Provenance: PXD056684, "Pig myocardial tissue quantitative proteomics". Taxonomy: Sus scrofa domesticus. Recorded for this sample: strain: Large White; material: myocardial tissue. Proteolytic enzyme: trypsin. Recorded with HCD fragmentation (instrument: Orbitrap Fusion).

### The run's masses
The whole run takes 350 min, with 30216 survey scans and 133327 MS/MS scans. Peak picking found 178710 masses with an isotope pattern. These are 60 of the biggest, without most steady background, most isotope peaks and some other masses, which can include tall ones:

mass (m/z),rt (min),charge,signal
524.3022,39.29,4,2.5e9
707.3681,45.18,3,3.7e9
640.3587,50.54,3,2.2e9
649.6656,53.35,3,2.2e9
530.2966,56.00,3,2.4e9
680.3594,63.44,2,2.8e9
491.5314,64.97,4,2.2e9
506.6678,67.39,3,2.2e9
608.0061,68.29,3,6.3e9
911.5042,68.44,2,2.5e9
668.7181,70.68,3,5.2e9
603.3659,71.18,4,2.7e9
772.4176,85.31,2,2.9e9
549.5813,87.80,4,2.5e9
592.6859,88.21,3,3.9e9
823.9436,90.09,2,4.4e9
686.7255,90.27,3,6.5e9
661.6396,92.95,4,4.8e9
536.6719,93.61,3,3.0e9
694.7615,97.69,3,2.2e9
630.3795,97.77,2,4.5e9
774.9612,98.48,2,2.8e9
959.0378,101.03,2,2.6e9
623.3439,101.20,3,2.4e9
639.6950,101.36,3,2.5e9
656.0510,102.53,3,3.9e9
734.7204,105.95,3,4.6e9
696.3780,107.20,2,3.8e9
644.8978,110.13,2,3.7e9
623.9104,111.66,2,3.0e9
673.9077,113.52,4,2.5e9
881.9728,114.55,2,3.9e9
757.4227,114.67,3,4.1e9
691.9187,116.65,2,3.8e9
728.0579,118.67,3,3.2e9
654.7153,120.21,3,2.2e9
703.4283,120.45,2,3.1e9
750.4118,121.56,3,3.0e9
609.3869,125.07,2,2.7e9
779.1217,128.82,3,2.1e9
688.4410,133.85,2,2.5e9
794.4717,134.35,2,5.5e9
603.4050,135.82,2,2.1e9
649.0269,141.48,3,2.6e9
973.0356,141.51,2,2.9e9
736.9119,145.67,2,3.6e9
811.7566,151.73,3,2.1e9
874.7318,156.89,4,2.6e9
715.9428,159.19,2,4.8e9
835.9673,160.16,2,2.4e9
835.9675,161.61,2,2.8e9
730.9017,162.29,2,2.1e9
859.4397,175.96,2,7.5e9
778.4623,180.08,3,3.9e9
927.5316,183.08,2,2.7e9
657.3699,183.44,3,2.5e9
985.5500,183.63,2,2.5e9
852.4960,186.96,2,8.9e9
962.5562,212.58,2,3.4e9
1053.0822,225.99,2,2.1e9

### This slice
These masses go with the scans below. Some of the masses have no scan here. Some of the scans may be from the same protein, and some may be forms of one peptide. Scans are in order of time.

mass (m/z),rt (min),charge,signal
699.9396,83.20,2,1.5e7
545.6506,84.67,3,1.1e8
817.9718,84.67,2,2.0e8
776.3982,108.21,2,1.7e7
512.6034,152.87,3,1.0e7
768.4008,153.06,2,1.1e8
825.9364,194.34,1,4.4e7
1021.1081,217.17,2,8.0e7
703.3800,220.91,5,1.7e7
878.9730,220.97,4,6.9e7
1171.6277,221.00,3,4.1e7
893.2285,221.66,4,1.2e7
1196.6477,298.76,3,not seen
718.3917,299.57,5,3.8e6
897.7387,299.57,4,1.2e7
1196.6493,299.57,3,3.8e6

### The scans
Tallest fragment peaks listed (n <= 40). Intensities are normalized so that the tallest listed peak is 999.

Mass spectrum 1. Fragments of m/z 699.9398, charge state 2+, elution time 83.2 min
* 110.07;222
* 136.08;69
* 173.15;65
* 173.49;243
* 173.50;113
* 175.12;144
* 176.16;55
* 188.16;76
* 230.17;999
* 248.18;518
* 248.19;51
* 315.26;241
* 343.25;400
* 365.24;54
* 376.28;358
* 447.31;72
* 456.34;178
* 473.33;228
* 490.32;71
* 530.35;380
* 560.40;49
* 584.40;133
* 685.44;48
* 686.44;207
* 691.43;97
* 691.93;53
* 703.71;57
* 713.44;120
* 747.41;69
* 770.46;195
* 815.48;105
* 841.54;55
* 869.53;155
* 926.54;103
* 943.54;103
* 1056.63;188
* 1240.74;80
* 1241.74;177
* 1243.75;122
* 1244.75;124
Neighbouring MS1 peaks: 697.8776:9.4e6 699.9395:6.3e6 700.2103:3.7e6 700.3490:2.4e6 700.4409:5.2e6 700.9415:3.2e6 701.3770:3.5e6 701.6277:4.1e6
Best hit: (tmt)-ILQEGVGPK(tmt) [secure]
From: Trifunctional enzyme subunit alpha, mitochondrial (HADHA, Q29554)
Matched peaks:
* 110.07;222 unknown
* 136.08;69 unknown
* 173.15;65 unknown
* 173.49;243 unknown
* 173.50;113 unknown
* 175.12;144 unknown
* 176.16;55 unknown
* 188.16;76 unknown
* 230.17;999 intact tag
* 248.18;518 unknown
* 248.19;51 unknown
* 315.26;241 a1
* 343.25;400 b1
* 365.24;54 unknown
* 376.28;358 y1
* 447.31;72 unknown
* 456.34;178 b2
* 473.33;228 y2
* 490.32;71 unknown
* 530.35;380 y3
* 560.40;49 unknown
* 584.40;133 b3
* 685.44;48 a4
* 686.44;207 y5
* 691.43;97 unknown
* 691.93;53 unknown
* 703.71;57 unknown
* 713.44;120 b4
* 747.41;69 unknown
* 770.46;195 b5
* 815.48;105 y6
* 841.54;55 a6
* 869.53;155 b6
* 926.54;103 unknown
* 943.54;103 y7
* 1056.63;188 y8
* 1240.74;80 unknown
* 1241.74;177 unknown
* 1243.75;122 unknown
* 1244.75;124 unknown

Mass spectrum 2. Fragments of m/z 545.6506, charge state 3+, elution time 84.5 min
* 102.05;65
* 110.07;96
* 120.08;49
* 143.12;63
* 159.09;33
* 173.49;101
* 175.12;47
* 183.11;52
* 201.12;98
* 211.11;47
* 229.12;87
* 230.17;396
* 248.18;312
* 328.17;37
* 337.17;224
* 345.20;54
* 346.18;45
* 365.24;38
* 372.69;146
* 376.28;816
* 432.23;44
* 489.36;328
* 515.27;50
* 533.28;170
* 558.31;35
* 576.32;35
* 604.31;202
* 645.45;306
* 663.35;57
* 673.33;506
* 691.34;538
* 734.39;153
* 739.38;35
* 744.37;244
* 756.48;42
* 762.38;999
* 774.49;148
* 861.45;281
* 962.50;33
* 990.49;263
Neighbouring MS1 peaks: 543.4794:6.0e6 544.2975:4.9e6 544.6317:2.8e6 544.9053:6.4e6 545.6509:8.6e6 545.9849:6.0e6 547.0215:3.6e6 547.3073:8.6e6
Best hit: (tmt)-DSTASAVEVGLK(tmt) [secure]
From: Trifunctional enzyme subunit alpha, mitochondrial (HADHA, Q29554)
Matched peaks:
* 102.05;65 immonium E
* 110.07;96 unknown
* 120.08;49 unknown
* 143.12;63 unknown
* 159.09;33 unknown
* 173.49;101 unknown
* 175.12;47 unknown
* 183.11;52 unknown
* 201.12;98 int(VE-CO)
* 211.11;47 int(VE-H2O)
* 229.12;87 int(VE)
* 230.17;396 intact tag
* 248.18;312 unknown
* 328.17;37 unknown
* 337.17;224 unknown
* 345.20;54 b1
* 346.18;45 unknown
* 365.24;38 unknown
* 372.69;146 unknown
* 376.28;816 y1
* 432.23;44 b2
* 489.36;328 y2
* 515.27;50 b3-H2O
* 533.28;170 b3
* 558.31;35 unknown
* 576.32;35 a4
* 604.31;202 b4
* 645.45;306 y4
* 663.35;57 a5
* 673.33;506 b5-H2O
* 691.34;538 b5
* 734.39;153 a6
* 739.38;35 unknown
* 744.37;244 b6-H2O
* 756.48;42 y5-H2O
* 762.38;999 b6
* 774.49;148 y5
* 861.45;281 b7
* 962.50;33 a8
* 990.49;263 b8

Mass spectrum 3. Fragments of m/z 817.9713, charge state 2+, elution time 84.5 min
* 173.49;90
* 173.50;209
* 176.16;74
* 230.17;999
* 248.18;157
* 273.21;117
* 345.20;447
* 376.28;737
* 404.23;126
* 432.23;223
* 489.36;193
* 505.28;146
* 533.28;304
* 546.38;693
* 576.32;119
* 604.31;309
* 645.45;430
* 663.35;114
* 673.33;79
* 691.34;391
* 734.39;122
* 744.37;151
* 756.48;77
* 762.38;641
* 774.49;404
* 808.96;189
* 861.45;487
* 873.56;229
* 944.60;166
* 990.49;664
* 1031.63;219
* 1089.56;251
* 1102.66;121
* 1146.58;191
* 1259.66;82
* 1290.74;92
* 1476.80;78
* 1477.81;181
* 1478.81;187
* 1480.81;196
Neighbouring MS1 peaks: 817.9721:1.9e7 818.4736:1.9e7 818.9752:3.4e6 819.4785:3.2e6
The same neutral mass as scan 2, at another charge and at about the same time. The peaks in common include that scan's b5, b6, b7, b8, y1, y2, y4 and y5.
Best hit: (tmt)-DSTASAVEVGLK(tmt) [secure]
From: Trifunctional enzyme subunit alpha, mitochondrial (HADHA, Q29554)
Matched peaks:
* 173.49;90 unknown
* 173.50;209 unknown
* 176.16;74 unknown
* 230.17;999 intact tag
* 248.18;157 unknown
* 273.21;117 unknown
* 345.20;447 b1
* 376.28;737 y1
* 404.23;126 a2
* 432.23;223 b2
* 489.36;193 y2
* 505.28;146 a3
* 533.28;304 b3
* 546.38;693 y3
* 576.32;119 a4
* 604.31;309 b4
* 645.45;430 y4
* 663.35;114 a5
* 673.33;79 b5-H2O
* 691.34;391 b5
* 734.39;122 a6
* 744.37;151 b6-H2O
* 756.48;77 y5-H2O
* 762.38;641 b6
* 774.49;404 y5
* 808.96;189 precursor-H2O++
* 861.45;487 b7
* 873.56;229 y6
* 944.60;166 y7
* 990.49;664 b8
* 1031.63;219 y8
* 1089.56;251 b9
* 1102.66;121 y9
* 1146.58;191 b10
* 1259.66;82 b11
* 1290.74;92 y11
* 1476.80;78 unknown
* 1477.81;181 unknown
* 1478.81;187 unknown
* 1480.81;196 unknown

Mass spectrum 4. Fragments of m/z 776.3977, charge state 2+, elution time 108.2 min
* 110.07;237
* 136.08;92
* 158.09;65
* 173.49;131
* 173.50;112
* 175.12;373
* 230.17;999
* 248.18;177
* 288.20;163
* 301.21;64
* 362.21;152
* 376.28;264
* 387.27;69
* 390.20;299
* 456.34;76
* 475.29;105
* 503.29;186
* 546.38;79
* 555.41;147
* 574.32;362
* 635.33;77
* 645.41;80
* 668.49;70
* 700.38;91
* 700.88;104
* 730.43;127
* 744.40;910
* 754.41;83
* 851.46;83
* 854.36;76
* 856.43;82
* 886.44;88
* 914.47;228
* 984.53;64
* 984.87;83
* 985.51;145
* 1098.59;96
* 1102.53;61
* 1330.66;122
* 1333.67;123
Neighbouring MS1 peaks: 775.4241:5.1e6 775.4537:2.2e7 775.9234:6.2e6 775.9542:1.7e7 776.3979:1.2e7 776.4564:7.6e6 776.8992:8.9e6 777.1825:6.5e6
Best hit: (tmt)-C(cam)LAPM(ox)MSEVLR [favoured]; else (tmt)-C(cam)LAPMM(ox)SEVLR [outside chance]
The peaks do not settle the modification site.
From: Trifunctional enzyme subunit alpha, mitochondrial (HADHA, Q29554)
Matched peaks under the best match:
* 110.07;237 unknown
* 136.08;92 unknown
* 158.09;65 y1-NH3
* 173.49;131 unknown
* 173.50;112 unknown
* 175.12;373 y1
* 230.17;999 intact tag
* 248.18;177 unknown
* 288.20;163 y2
* 301.21;64 unknown
* 362.21;152 a1
* 376.28;264 unknown
* 387.27;69 y3
* 390.20;299 b1
* 456.34;76 unknown
* 475.29;105 a2
* 503.29;186 b2
* 546.38;79 unknown
* 555.41;147 unknown
* 574.32;362 b3
* 635.33;77 unknown
* 645.41;80 unknown
* 668.49;70 unknown
* 700.38;91 unknown
* 700.88;104 unknown
* 730.43;127 unknown
* 744.40;910 precursor-CH4SO++
* 754.41;83 b5-CH4SO
* 851.46;83 unknown
* 854.36;76 unknown
* 856.43;82 unknown
* 886.44;88 unknown
* 914.47;228 y8-CH4SO
* 984.53;64 unknown
* 984.87;83 unknown
* 985.51;145 y9-CH4SO
* 1098.59;96 y10-CH4SO
* 1102.53;61 unknown
* 1330.66;122 unknown
* 1333.67;123 unknown

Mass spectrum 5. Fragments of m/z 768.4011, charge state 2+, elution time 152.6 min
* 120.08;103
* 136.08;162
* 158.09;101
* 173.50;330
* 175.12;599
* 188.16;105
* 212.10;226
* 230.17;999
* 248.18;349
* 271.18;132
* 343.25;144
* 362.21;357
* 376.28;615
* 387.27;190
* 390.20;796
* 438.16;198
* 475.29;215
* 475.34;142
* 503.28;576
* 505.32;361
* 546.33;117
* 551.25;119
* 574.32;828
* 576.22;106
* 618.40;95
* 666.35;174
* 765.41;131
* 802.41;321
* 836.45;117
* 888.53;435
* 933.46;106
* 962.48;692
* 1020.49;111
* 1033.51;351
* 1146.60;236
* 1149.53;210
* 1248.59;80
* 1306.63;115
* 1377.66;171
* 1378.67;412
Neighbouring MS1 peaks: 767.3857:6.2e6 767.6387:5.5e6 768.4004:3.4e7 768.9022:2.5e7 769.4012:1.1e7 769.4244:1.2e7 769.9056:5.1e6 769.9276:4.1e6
Best hit: (tmt)-C(cam)LAPMMSEVLR [secure]
From: Trifunctional enzyme subunit alpha, mitochondrial (HADHA, Q29554)
Matched peaks:
* 120.08;103 unknown
* 136.08;162 unknown
* 158.09;101 y1-NH3
* 173.50;330 unknown
* 175.12;599 y1
* 188.16;105 unknown
* 212.10;226 unknown
* 230.17;999 intact tag
* 248.18;349 unknown
* 271.18;132 y2-NH3
* 343.25;144 unknown
* 362.21;357 a1
* 376.28;615 unknown
* 387.27;190 y3
* 390.20;796 b1
* 438.16;198 unknown
* 475.29;215 a2
* 475.34;142 unknown
* 503.28;576 b2
* 505.32;361 unknown
* 546.33;117 a3
* 551.25;119 unknown
* 574.32;828 b3
* 576.22;106 int(PMMSE)
* 618.40;95 unknown
* 666.35;174 unknown
* 765.41;131 unknown
* 802.41;321 b5
* 836.45;117 unknown
* 888.53;435 unknown
* 933.46;106 b6
* 962.48;692 y8
* 1020.49;111 b7
* 1033.51;351 y9
* 1146.60;236 y10
* 1149.53;210 b8
* 1248.59;80 b9
* 1306.63;115 unknown
* 1377.66;171 unknown
* 1378.67;412 unknown

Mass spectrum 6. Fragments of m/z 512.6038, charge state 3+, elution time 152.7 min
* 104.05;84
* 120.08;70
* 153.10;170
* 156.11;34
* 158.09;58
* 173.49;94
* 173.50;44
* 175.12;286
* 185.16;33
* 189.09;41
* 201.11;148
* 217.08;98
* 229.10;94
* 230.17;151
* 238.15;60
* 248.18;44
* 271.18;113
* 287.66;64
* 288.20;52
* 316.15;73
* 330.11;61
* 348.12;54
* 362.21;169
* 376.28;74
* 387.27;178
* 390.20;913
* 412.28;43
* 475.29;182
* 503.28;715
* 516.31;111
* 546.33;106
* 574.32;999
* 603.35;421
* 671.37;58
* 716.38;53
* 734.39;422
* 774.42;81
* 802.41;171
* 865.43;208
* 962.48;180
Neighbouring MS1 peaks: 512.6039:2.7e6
Same neutral mass as scan 5, in a different charge state and at about the same time. Shared peaks include scan 5's b1, b2, b3, b5, y1, y3 and y8.
Best hit: (tmt)-C(cam)LAPMMSEVLR [secure]
From: Trifunctional enzyme subunit alpha, mitochondrial (HADHA, Q29554)
Matched peaks:
* 104.05;84 immonium M
* 120.08;70 unknown
* 153.10;170 unknown
* 156.11;34 unknown
* 158.09;58 y1-NH3
* 173.49;94 unknown
* 173.50;44 unknown
* 175.12;286 y1
* 185.16;33 unknown
* 189.09;41 int(SE-CO)
* 201.11;148 int(PM-CO)
* 217.08;98 int(SE)
* 229.10;94 int(PM)
* 230.17;151 intact tag
* 238.15;60 unknown
* 248.18;44 unknown
* 271.18;113 y2-NH3
* 287.66;64 unknown
* 288.20;52 y2
* 316.15;73 int(SEV)
* 330.11;61 int(MSE-H2O)
* 348.12;54 int(MSE)
* 362.21;169 a1
* 376.28;74 unknown
* 387.27;178 y3
* 390.20;913 b1
* 412.28;43 unknown
* 475.29;182 a2
* 503.28;715 b2
* 516.31;111 y4
* 546.33;106 a3
* 574.32;999 b3
* 603.35;421 y5
* 671.37;58 b4
* 716.38;53 y6-H2O
* 734.39;422 y6
* 774.42;81 a5
* 802.41;171 b5
* 865.43;208 y7
* 962.48;180 y8

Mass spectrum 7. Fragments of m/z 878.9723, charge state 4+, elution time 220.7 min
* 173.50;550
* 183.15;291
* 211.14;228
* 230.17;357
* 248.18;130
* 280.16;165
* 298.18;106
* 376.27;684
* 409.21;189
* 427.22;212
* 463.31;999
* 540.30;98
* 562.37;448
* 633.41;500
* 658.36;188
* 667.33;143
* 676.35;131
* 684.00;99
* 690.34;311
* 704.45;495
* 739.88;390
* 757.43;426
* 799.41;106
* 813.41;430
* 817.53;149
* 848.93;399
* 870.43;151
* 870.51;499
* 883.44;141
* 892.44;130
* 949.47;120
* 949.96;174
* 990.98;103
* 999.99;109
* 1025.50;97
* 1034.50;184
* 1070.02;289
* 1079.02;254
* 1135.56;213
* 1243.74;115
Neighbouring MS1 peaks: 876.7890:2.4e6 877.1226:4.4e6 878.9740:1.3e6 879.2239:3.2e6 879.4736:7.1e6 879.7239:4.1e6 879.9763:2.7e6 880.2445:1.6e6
Best hit: (tmt)-EVEAVIPDHC(cam)VFASNTSALPISEIAAVSK(tmt) [secure]
From: Trifunctional enzyme subunit alpha, mitochondrial (HADHA, Q29554)
Matched peaks:
* 173.50;550 unknown
* 183.15;291 int(IP-CO)
* 211.14;228 int(IP)
* 230.17;357 intact tag
* 248.18;130 unknown
* 280.16;165 int(PIS-H2O)
* 298.18;106 int(PIS)
* 376.27;684 y1
* 409.21;189 unknown
* 427.22;212 int(PISE)
* 463.31;999 y2
* 540.30;98 int(PISEI)
* 562.37;448 y3
* 633.41;500 y4
* 658.36;188 b4
* 667.33;143 unknown
* 676.35;131 unknown
* 684.00;99 unknown
* 690.34;311 b10++
* 704.45;495 y5
* 739.88;390 b11++
* 757.43;426 b5
* 799.41;106 unknown
* 813.41;430 b12++
* 817.53;149 y6
* 848.93;399 b13++
* 870.43;151 unknown
* 870.51;499 b6
* 883.44;141 b14-H2O++
* 892.44;130 b14++
* 949.47;120 b15++
* 949.96;174 b15++ isotope
* 990.98;103 b16-H2O++
* 999.99;109 b16++
* 1025.50;97 unknown
* 1034.50;184 b17-H2O++
* 1070.02;289 b18-H2O++
* 1079.02;254 b18++
* 1135.56;213 b19++
* 1243.74;115 y10

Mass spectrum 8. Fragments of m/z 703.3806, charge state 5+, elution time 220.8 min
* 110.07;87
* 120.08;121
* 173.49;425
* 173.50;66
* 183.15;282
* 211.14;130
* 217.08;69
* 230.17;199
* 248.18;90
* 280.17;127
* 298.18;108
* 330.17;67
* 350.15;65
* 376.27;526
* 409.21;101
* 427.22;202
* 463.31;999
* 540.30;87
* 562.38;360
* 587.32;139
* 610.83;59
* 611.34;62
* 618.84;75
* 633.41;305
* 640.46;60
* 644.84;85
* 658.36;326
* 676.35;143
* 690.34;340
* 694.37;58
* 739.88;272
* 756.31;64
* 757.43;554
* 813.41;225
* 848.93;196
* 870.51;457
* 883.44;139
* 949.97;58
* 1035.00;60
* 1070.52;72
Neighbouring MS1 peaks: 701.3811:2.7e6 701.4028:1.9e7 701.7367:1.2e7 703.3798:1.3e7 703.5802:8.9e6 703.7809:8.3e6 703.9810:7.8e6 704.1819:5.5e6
The same neutral mass as scan 7, at another charge and at about the same time. The peaks in common include scan 7's b10++, b11++, b12++, b13++, y1, y2, y3 and y4.
Best hit: (tmt)-EVEAVIPDHC(cam)VFASNTSALPISEIAAVSK(tmt) [probable]
From: Trifunctional enzyme subunit alpha, mitochondrial (HADHA, Q29554)
Matched peaks:
* 110.07;87 immonium H
* 120.08;121 immonium F
* 173.49;425 unknown
* 173.50;66 unknown
* 183.15;282 int(IP-CO)
* 211.14;130 int(IP)
* 217.08;69 int(SE)
* 230.17;199 intact tag
* 248.18;90 unknown
* 280.17;127 int(PIS-H2O)
* 298.18;108 int(PIS)
* 330.17;67 int(ISE)
* 350.15;65 int(PDH)
* 376.27;526 y1
* 409.21;101 unknown
* 427.22;202 int(PISE)
* 463.31;999 y2
* 540.30;87 int(PISEI)
* 562.38;360 y3
* 587.32;139 b3
* 610.83;59 unknown
* 611.34;62 int(PISEIA)
* 618.84;75 unknown
* 633.41;305 y4
* 640.46;60 unknown
* 644.84;85 unknown
* 658.36;326 b4
* 676.35;143 unknown
* 690.34;340 b10++
* 694.37;58 unknown
* 739.88;272 b11++
* 756.31;64 int(PDHC(cam)VF)
* 757.43;554 b5
* 813.41;225 b12++
* 848.93;196 b13++
* 870.51;457 b6
* 883.44;139 b14-H2O++
* 949.97;58 unknown
* 1035.00;60 b17-NH3++
* 1070.52;72 b18-NH3++

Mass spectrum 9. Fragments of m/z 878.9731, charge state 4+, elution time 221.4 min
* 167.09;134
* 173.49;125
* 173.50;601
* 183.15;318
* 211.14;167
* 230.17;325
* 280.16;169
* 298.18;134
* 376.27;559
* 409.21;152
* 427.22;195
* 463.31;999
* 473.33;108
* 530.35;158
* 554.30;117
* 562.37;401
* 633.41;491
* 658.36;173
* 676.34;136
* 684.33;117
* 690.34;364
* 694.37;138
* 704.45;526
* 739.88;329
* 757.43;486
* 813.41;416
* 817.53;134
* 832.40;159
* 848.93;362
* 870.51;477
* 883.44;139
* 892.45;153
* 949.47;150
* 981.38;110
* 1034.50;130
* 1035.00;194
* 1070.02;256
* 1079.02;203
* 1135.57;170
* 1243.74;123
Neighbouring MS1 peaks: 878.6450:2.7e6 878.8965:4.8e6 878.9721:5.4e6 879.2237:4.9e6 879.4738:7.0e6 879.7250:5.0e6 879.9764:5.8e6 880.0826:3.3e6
Same precursor as scan 7. Shared peaks include that scan's b19++, y1, y2, y3, y4, y5, y6 and y10.
Best hit: (tmt)-EVEAVIPDHC(cam)VFASNTSALPISEIAAVSK(tmt) [secure]
From: Trifunctional enzyme subunit alpha, mitochondrial (HADHA, Q29554)
Matched peaks:
* 167.09;134 unknown
* 173.49;125 unknown
* 173.50;601 unknown
* 183.15;318 int(IP-CO)
* 211.14;167 int(IP)
* 230.17;325 intact tag
* 280.16;169 int(PIS-H2O)
* 298.18;134 int(PIS)
* 376.27;559 y1
* 409.21;152 unknown
* 427.22;195 int(PISE)
* 463.31;999 y2
* 473.33;108 unknown
* 530.35;158 unknown
* 554.30;117 unknown
* 562.37;401 y3
* 633.41;491 y4
* 658.36;173 b4
* 676.34;136 unknown
* 684.33;117 unknown
* 690.34;364 b10++
* 694.37;138 unknown
* 704.45;526 y5
* 739.88;329 b11++
* 757.43;486 b5
* 813.41;416 b12++
* 817.53;134 y6
* 832.40;159 unknown
* 848.93;362 b13++
* 870.51;477 b6
* 883.44;139 b14-H2O++
* 892.45;153 b14++
* 949.47;150 b15++
* 981.38;110 unknown
* 1034.50;130 b17-H2O++
* 1035.00;194 b17-NH3++
* 1070.02;256 b18-H2O++
* 1079.02;203 b18++
* 1135.57;170 b19++
* 1243.74;123 y10

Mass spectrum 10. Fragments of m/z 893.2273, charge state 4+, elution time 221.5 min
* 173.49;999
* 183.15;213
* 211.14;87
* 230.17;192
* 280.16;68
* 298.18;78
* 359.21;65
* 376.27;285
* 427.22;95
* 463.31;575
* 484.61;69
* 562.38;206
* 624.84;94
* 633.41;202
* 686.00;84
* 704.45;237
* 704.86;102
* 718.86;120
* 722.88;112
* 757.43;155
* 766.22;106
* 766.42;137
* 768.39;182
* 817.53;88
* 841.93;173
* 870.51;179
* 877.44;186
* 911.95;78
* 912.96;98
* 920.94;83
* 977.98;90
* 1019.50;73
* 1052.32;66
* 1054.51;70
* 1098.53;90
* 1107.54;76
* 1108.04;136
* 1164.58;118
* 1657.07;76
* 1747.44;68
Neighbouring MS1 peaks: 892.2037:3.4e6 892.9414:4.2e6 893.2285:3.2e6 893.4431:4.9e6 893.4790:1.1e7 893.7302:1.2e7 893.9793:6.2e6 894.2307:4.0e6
Relative to scan 8, this peptide measures about 57.01 Da heavier. Recurring here: scan 8's b5, b6, y1, y2, y3 and y4. Shifted by that mass, divided by the ion's charge: scan 8's b10++ to 718.86, b11++ to 768.39, b12++ to 841.93, b13++ to 877.44.
Best hit: (tmt)-EVEAVIPDH(cam)C(cam)VFASNTSALPISEIAAVSK(tmt) [favoured]
From: Trifunctional enzyme subunit alpha, mitochondrial (HADHA, Q29554), if the peptide is right
Matched peaks:
* 173.49;999 unknown
* 183.15;213 int(IP-CO)
* 211.14;87 int(IP)
* 230.17;192 intact tag
* 280.16;68 int(PIS-H2O)
* 298.18;78 int(PIS)
* 359.21;65 b1
* 376.27;285 y1
* 427.22;95 int(PISE)
* 463.31;575 y2
* 484.61;69 unknown
* 562.38;206 y3
* 624.84;94 unknown
* 633.41;202 y4
* 686.00;84 unknown
* 704.45;237 y5
* 704.86;102 unknown
* 718.86;120 b10++
* 722.88;112 unknown
* 757.43;155 b5
* 766.22;106 unknown
* 766.42;137 unknown
* 768.39;182 b11++
* 817.53;88 y6
* 841.93;173 b12++
* 870.51;179 b6
* 877.44;186 b13++
* 911.95;78 b14-H2O++
* 912.96;98 unknown
* 920.94;83 unknown
* 977.98;90 b15++
* 1019.50;73 b16-H2O++
* 1052.32;66 unknown
* 1054.51;70 unknown
* 1098.53;90 b18-H2O++
* 1107.54;76 b18++
* 1108.04;136 b18++ isotope
* 1164.58;118 unknown
* 1657.07;76 unknown
* 1747.44;68 unknown

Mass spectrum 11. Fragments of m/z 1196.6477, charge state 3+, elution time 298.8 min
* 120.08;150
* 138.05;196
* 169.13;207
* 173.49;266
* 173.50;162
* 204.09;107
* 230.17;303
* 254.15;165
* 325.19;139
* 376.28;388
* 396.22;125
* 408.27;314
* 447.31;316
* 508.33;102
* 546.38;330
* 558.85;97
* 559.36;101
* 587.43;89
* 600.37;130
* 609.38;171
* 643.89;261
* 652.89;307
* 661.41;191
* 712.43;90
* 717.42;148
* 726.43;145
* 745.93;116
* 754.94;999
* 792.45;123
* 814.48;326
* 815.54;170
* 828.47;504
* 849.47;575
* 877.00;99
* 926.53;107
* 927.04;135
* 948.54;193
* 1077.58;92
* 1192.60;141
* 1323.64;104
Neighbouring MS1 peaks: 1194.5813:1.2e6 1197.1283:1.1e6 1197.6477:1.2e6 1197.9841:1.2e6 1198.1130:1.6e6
Best hit: (tmt)-K(tmt)LDSLTTSFGFPVGAATLMDEVGMDVAK(tmt) [secure]
From: Trifunctional enzyme subunit alpha, mitochondrial (HADHA, Q29554)
Matched peaks:
* 120.08;150 immonium F
* 138.05;196 unknown
* 169.13;207 unknown
* 173.49;266 unknown
* 173.50;162 unknown
* 204.09;107 unknown
* 230.17;303 intact tag
* 254.15;165 int(PVG)
* 325.19;139 int(PVGA)
* 376.28;388 y1
* 396.22;125 int(PVGAA)
* 408.27;314 b3++
* 447.31;316 y2
* 508.33;102 b5++
* 546.38;330 y3
* 558.85;97 b6++
* 559.36;101 b6++ isotope
* 587.43;89 b1
* 600.37;130 b7-H2O++
* 609.38;171 b7++
* 643.89;261 b8-H2O++
* 652.89;307 b8++
* 661.41;191 y4
* 712.43;90 unknown
* 717.42;148 b9-H2O++
* 726.43;145 b9++
* 745.93;116 b10-H2O++
* 754.94;999 b10++
* 792.45;123 y5
* 814.48;326 unknown
* 815.54;170 b3
* 828.47;504 b11++
* 849.47;575 y6
* 877.00;99 b12++
* 926.53;107 b13++
* 927.04;135 b13++ isotope
* 948.54;193 y7
* 1077.58;92 y8
* 1192.60;141 y9
* 1323.64;104 y10

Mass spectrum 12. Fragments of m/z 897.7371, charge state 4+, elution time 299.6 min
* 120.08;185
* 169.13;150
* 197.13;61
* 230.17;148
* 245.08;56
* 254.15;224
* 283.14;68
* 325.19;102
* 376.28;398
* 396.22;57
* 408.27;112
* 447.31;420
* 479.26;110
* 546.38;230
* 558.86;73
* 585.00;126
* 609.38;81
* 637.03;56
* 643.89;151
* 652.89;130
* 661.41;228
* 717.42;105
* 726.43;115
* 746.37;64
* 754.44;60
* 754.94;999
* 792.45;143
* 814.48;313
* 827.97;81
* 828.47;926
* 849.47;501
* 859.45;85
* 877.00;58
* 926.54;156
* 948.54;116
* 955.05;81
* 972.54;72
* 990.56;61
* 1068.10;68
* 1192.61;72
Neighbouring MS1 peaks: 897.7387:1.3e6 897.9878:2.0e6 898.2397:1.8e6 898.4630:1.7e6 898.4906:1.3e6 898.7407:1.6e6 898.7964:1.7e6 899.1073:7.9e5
Same neutral mass as scan 11, in a different charge state. Recurring here: that scan's y1, y2, y3, y4, y5, y6, y7 and y9.
Best hit: (tmt)-K(tmt)LDSLTTSFGFPVGAATLMDEVGMDVAK(tmt) [secure]
From: Trifunctional enzyme subunit alpha, mitochondrial (HADHA, Q29554)
Matched peaks:
* 120.08;185 immonium F
* 169.13;150 int(PV-CO)
* 197.13;61 int(PV)
* 230.17;148 intact tag
* 245.08;56 int(DE)
* 254.15;224 int(PVG)
* 283.14;68 unknown
* 325.19;102 int(PVGA)
* 376.28;398 y1
* 396.22;57 int(PVGAA)
* 408.27;112 b3++
* 447.31;420 y2
* 479.26;110 unknown
* 546.38;230 y3
* 558.86;73 b6++
* 585.00;126 unknown
* 609.38;81 b7++
* 637.03;56 unknown
* 643.89;151 b8-H2O++
* 652.89;130 b8++
* 661.41;228 y4
* 717.42;105 b9-H2O++
* 726.43;115 b9++
* 746.37;64 unknown
* 754.44;60 unknown
* 754.94;999 b10++
* 792.45;143 y5
* 814.48;313 unknown
* 827.97;81 unknown
* 828.47;926 b11++
* 849.47;501 y6
* 859.45;85 unknown
* 877.00;58 b12++
* 926.54;156 b13++
* 948.54;116 y7
* 955.05;81 b14++
* 972.54;72 unknown
* 990.56;61 b15++
* 1068.10;68 b17-NH3++
* 1192.61;72 y9

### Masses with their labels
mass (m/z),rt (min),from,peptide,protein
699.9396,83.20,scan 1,(tmt)-ILQEGVGPK(tmt),HADHA
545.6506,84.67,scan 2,(tmt)-DSTASAVEVGLK(tmt),HADHA
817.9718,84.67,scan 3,(tmt)-DSTASAVEVGLK(tmt),HADHA
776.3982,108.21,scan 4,(tmt)-C(cam)LAPM(ox)MSEVLR (site uncertain),HADHA
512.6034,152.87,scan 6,(tmt)-C(cam)LAPMMSEVLR,HADHA
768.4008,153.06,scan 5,(tmt)-C(cam)LAPMMSEVLR,HADHA
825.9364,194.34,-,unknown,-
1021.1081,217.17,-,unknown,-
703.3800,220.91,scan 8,(tmt)-EVEAVIPDHC(cam)VFASNTSALPISEIAAVSK(tmt),HADHA
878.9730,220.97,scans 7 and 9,(tmt)-EVEAVIPDHC(cam)VFASNTSALPISEIAAVSK(tmt),HADHA
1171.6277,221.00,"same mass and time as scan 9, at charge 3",(tmt)-EVEAVIPDHC(cam)VFASNTSALPISEIAAVSK(tmt),HADHA
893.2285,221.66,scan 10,(tmt)-EVEAVIPDH(cam)C(cam)VFASNTSALPISEIAAVSK(tmt) (uncertain),"HADHA, if the peptide is right"
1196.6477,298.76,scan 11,(tmt)-K(tmt)LDSLTTSFGFPVGAATLMDEVGMDVAK(tmt),HADHA
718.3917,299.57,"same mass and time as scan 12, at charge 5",(tmt)-K(tmt)LDSLTTSFGFPVGAATLMDEVGMDVAK(tmt),HADHA
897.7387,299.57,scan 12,(tmt)-K(tmt)LDSLTTSFGFPVGAATLMDEVGMDVAK(tmt),HADHA
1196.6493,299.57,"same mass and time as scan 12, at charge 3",(tmt)-K(tmt)LDSLTTSFGFPVGAATLMDEVGMDVAK(tmt),HADHA

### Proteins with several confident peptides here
- Scans 1, 2, 3, 4, 5, 6, 7, 8, 9, 11 and 12: 5 peptides of Trifunctional enzyme subunit alpha, mitochondrial (HADHA, Q29554). These scans cover residues 461-489, 520-531 and 550-597 of its 763 residues. Scan 10 may belong here too.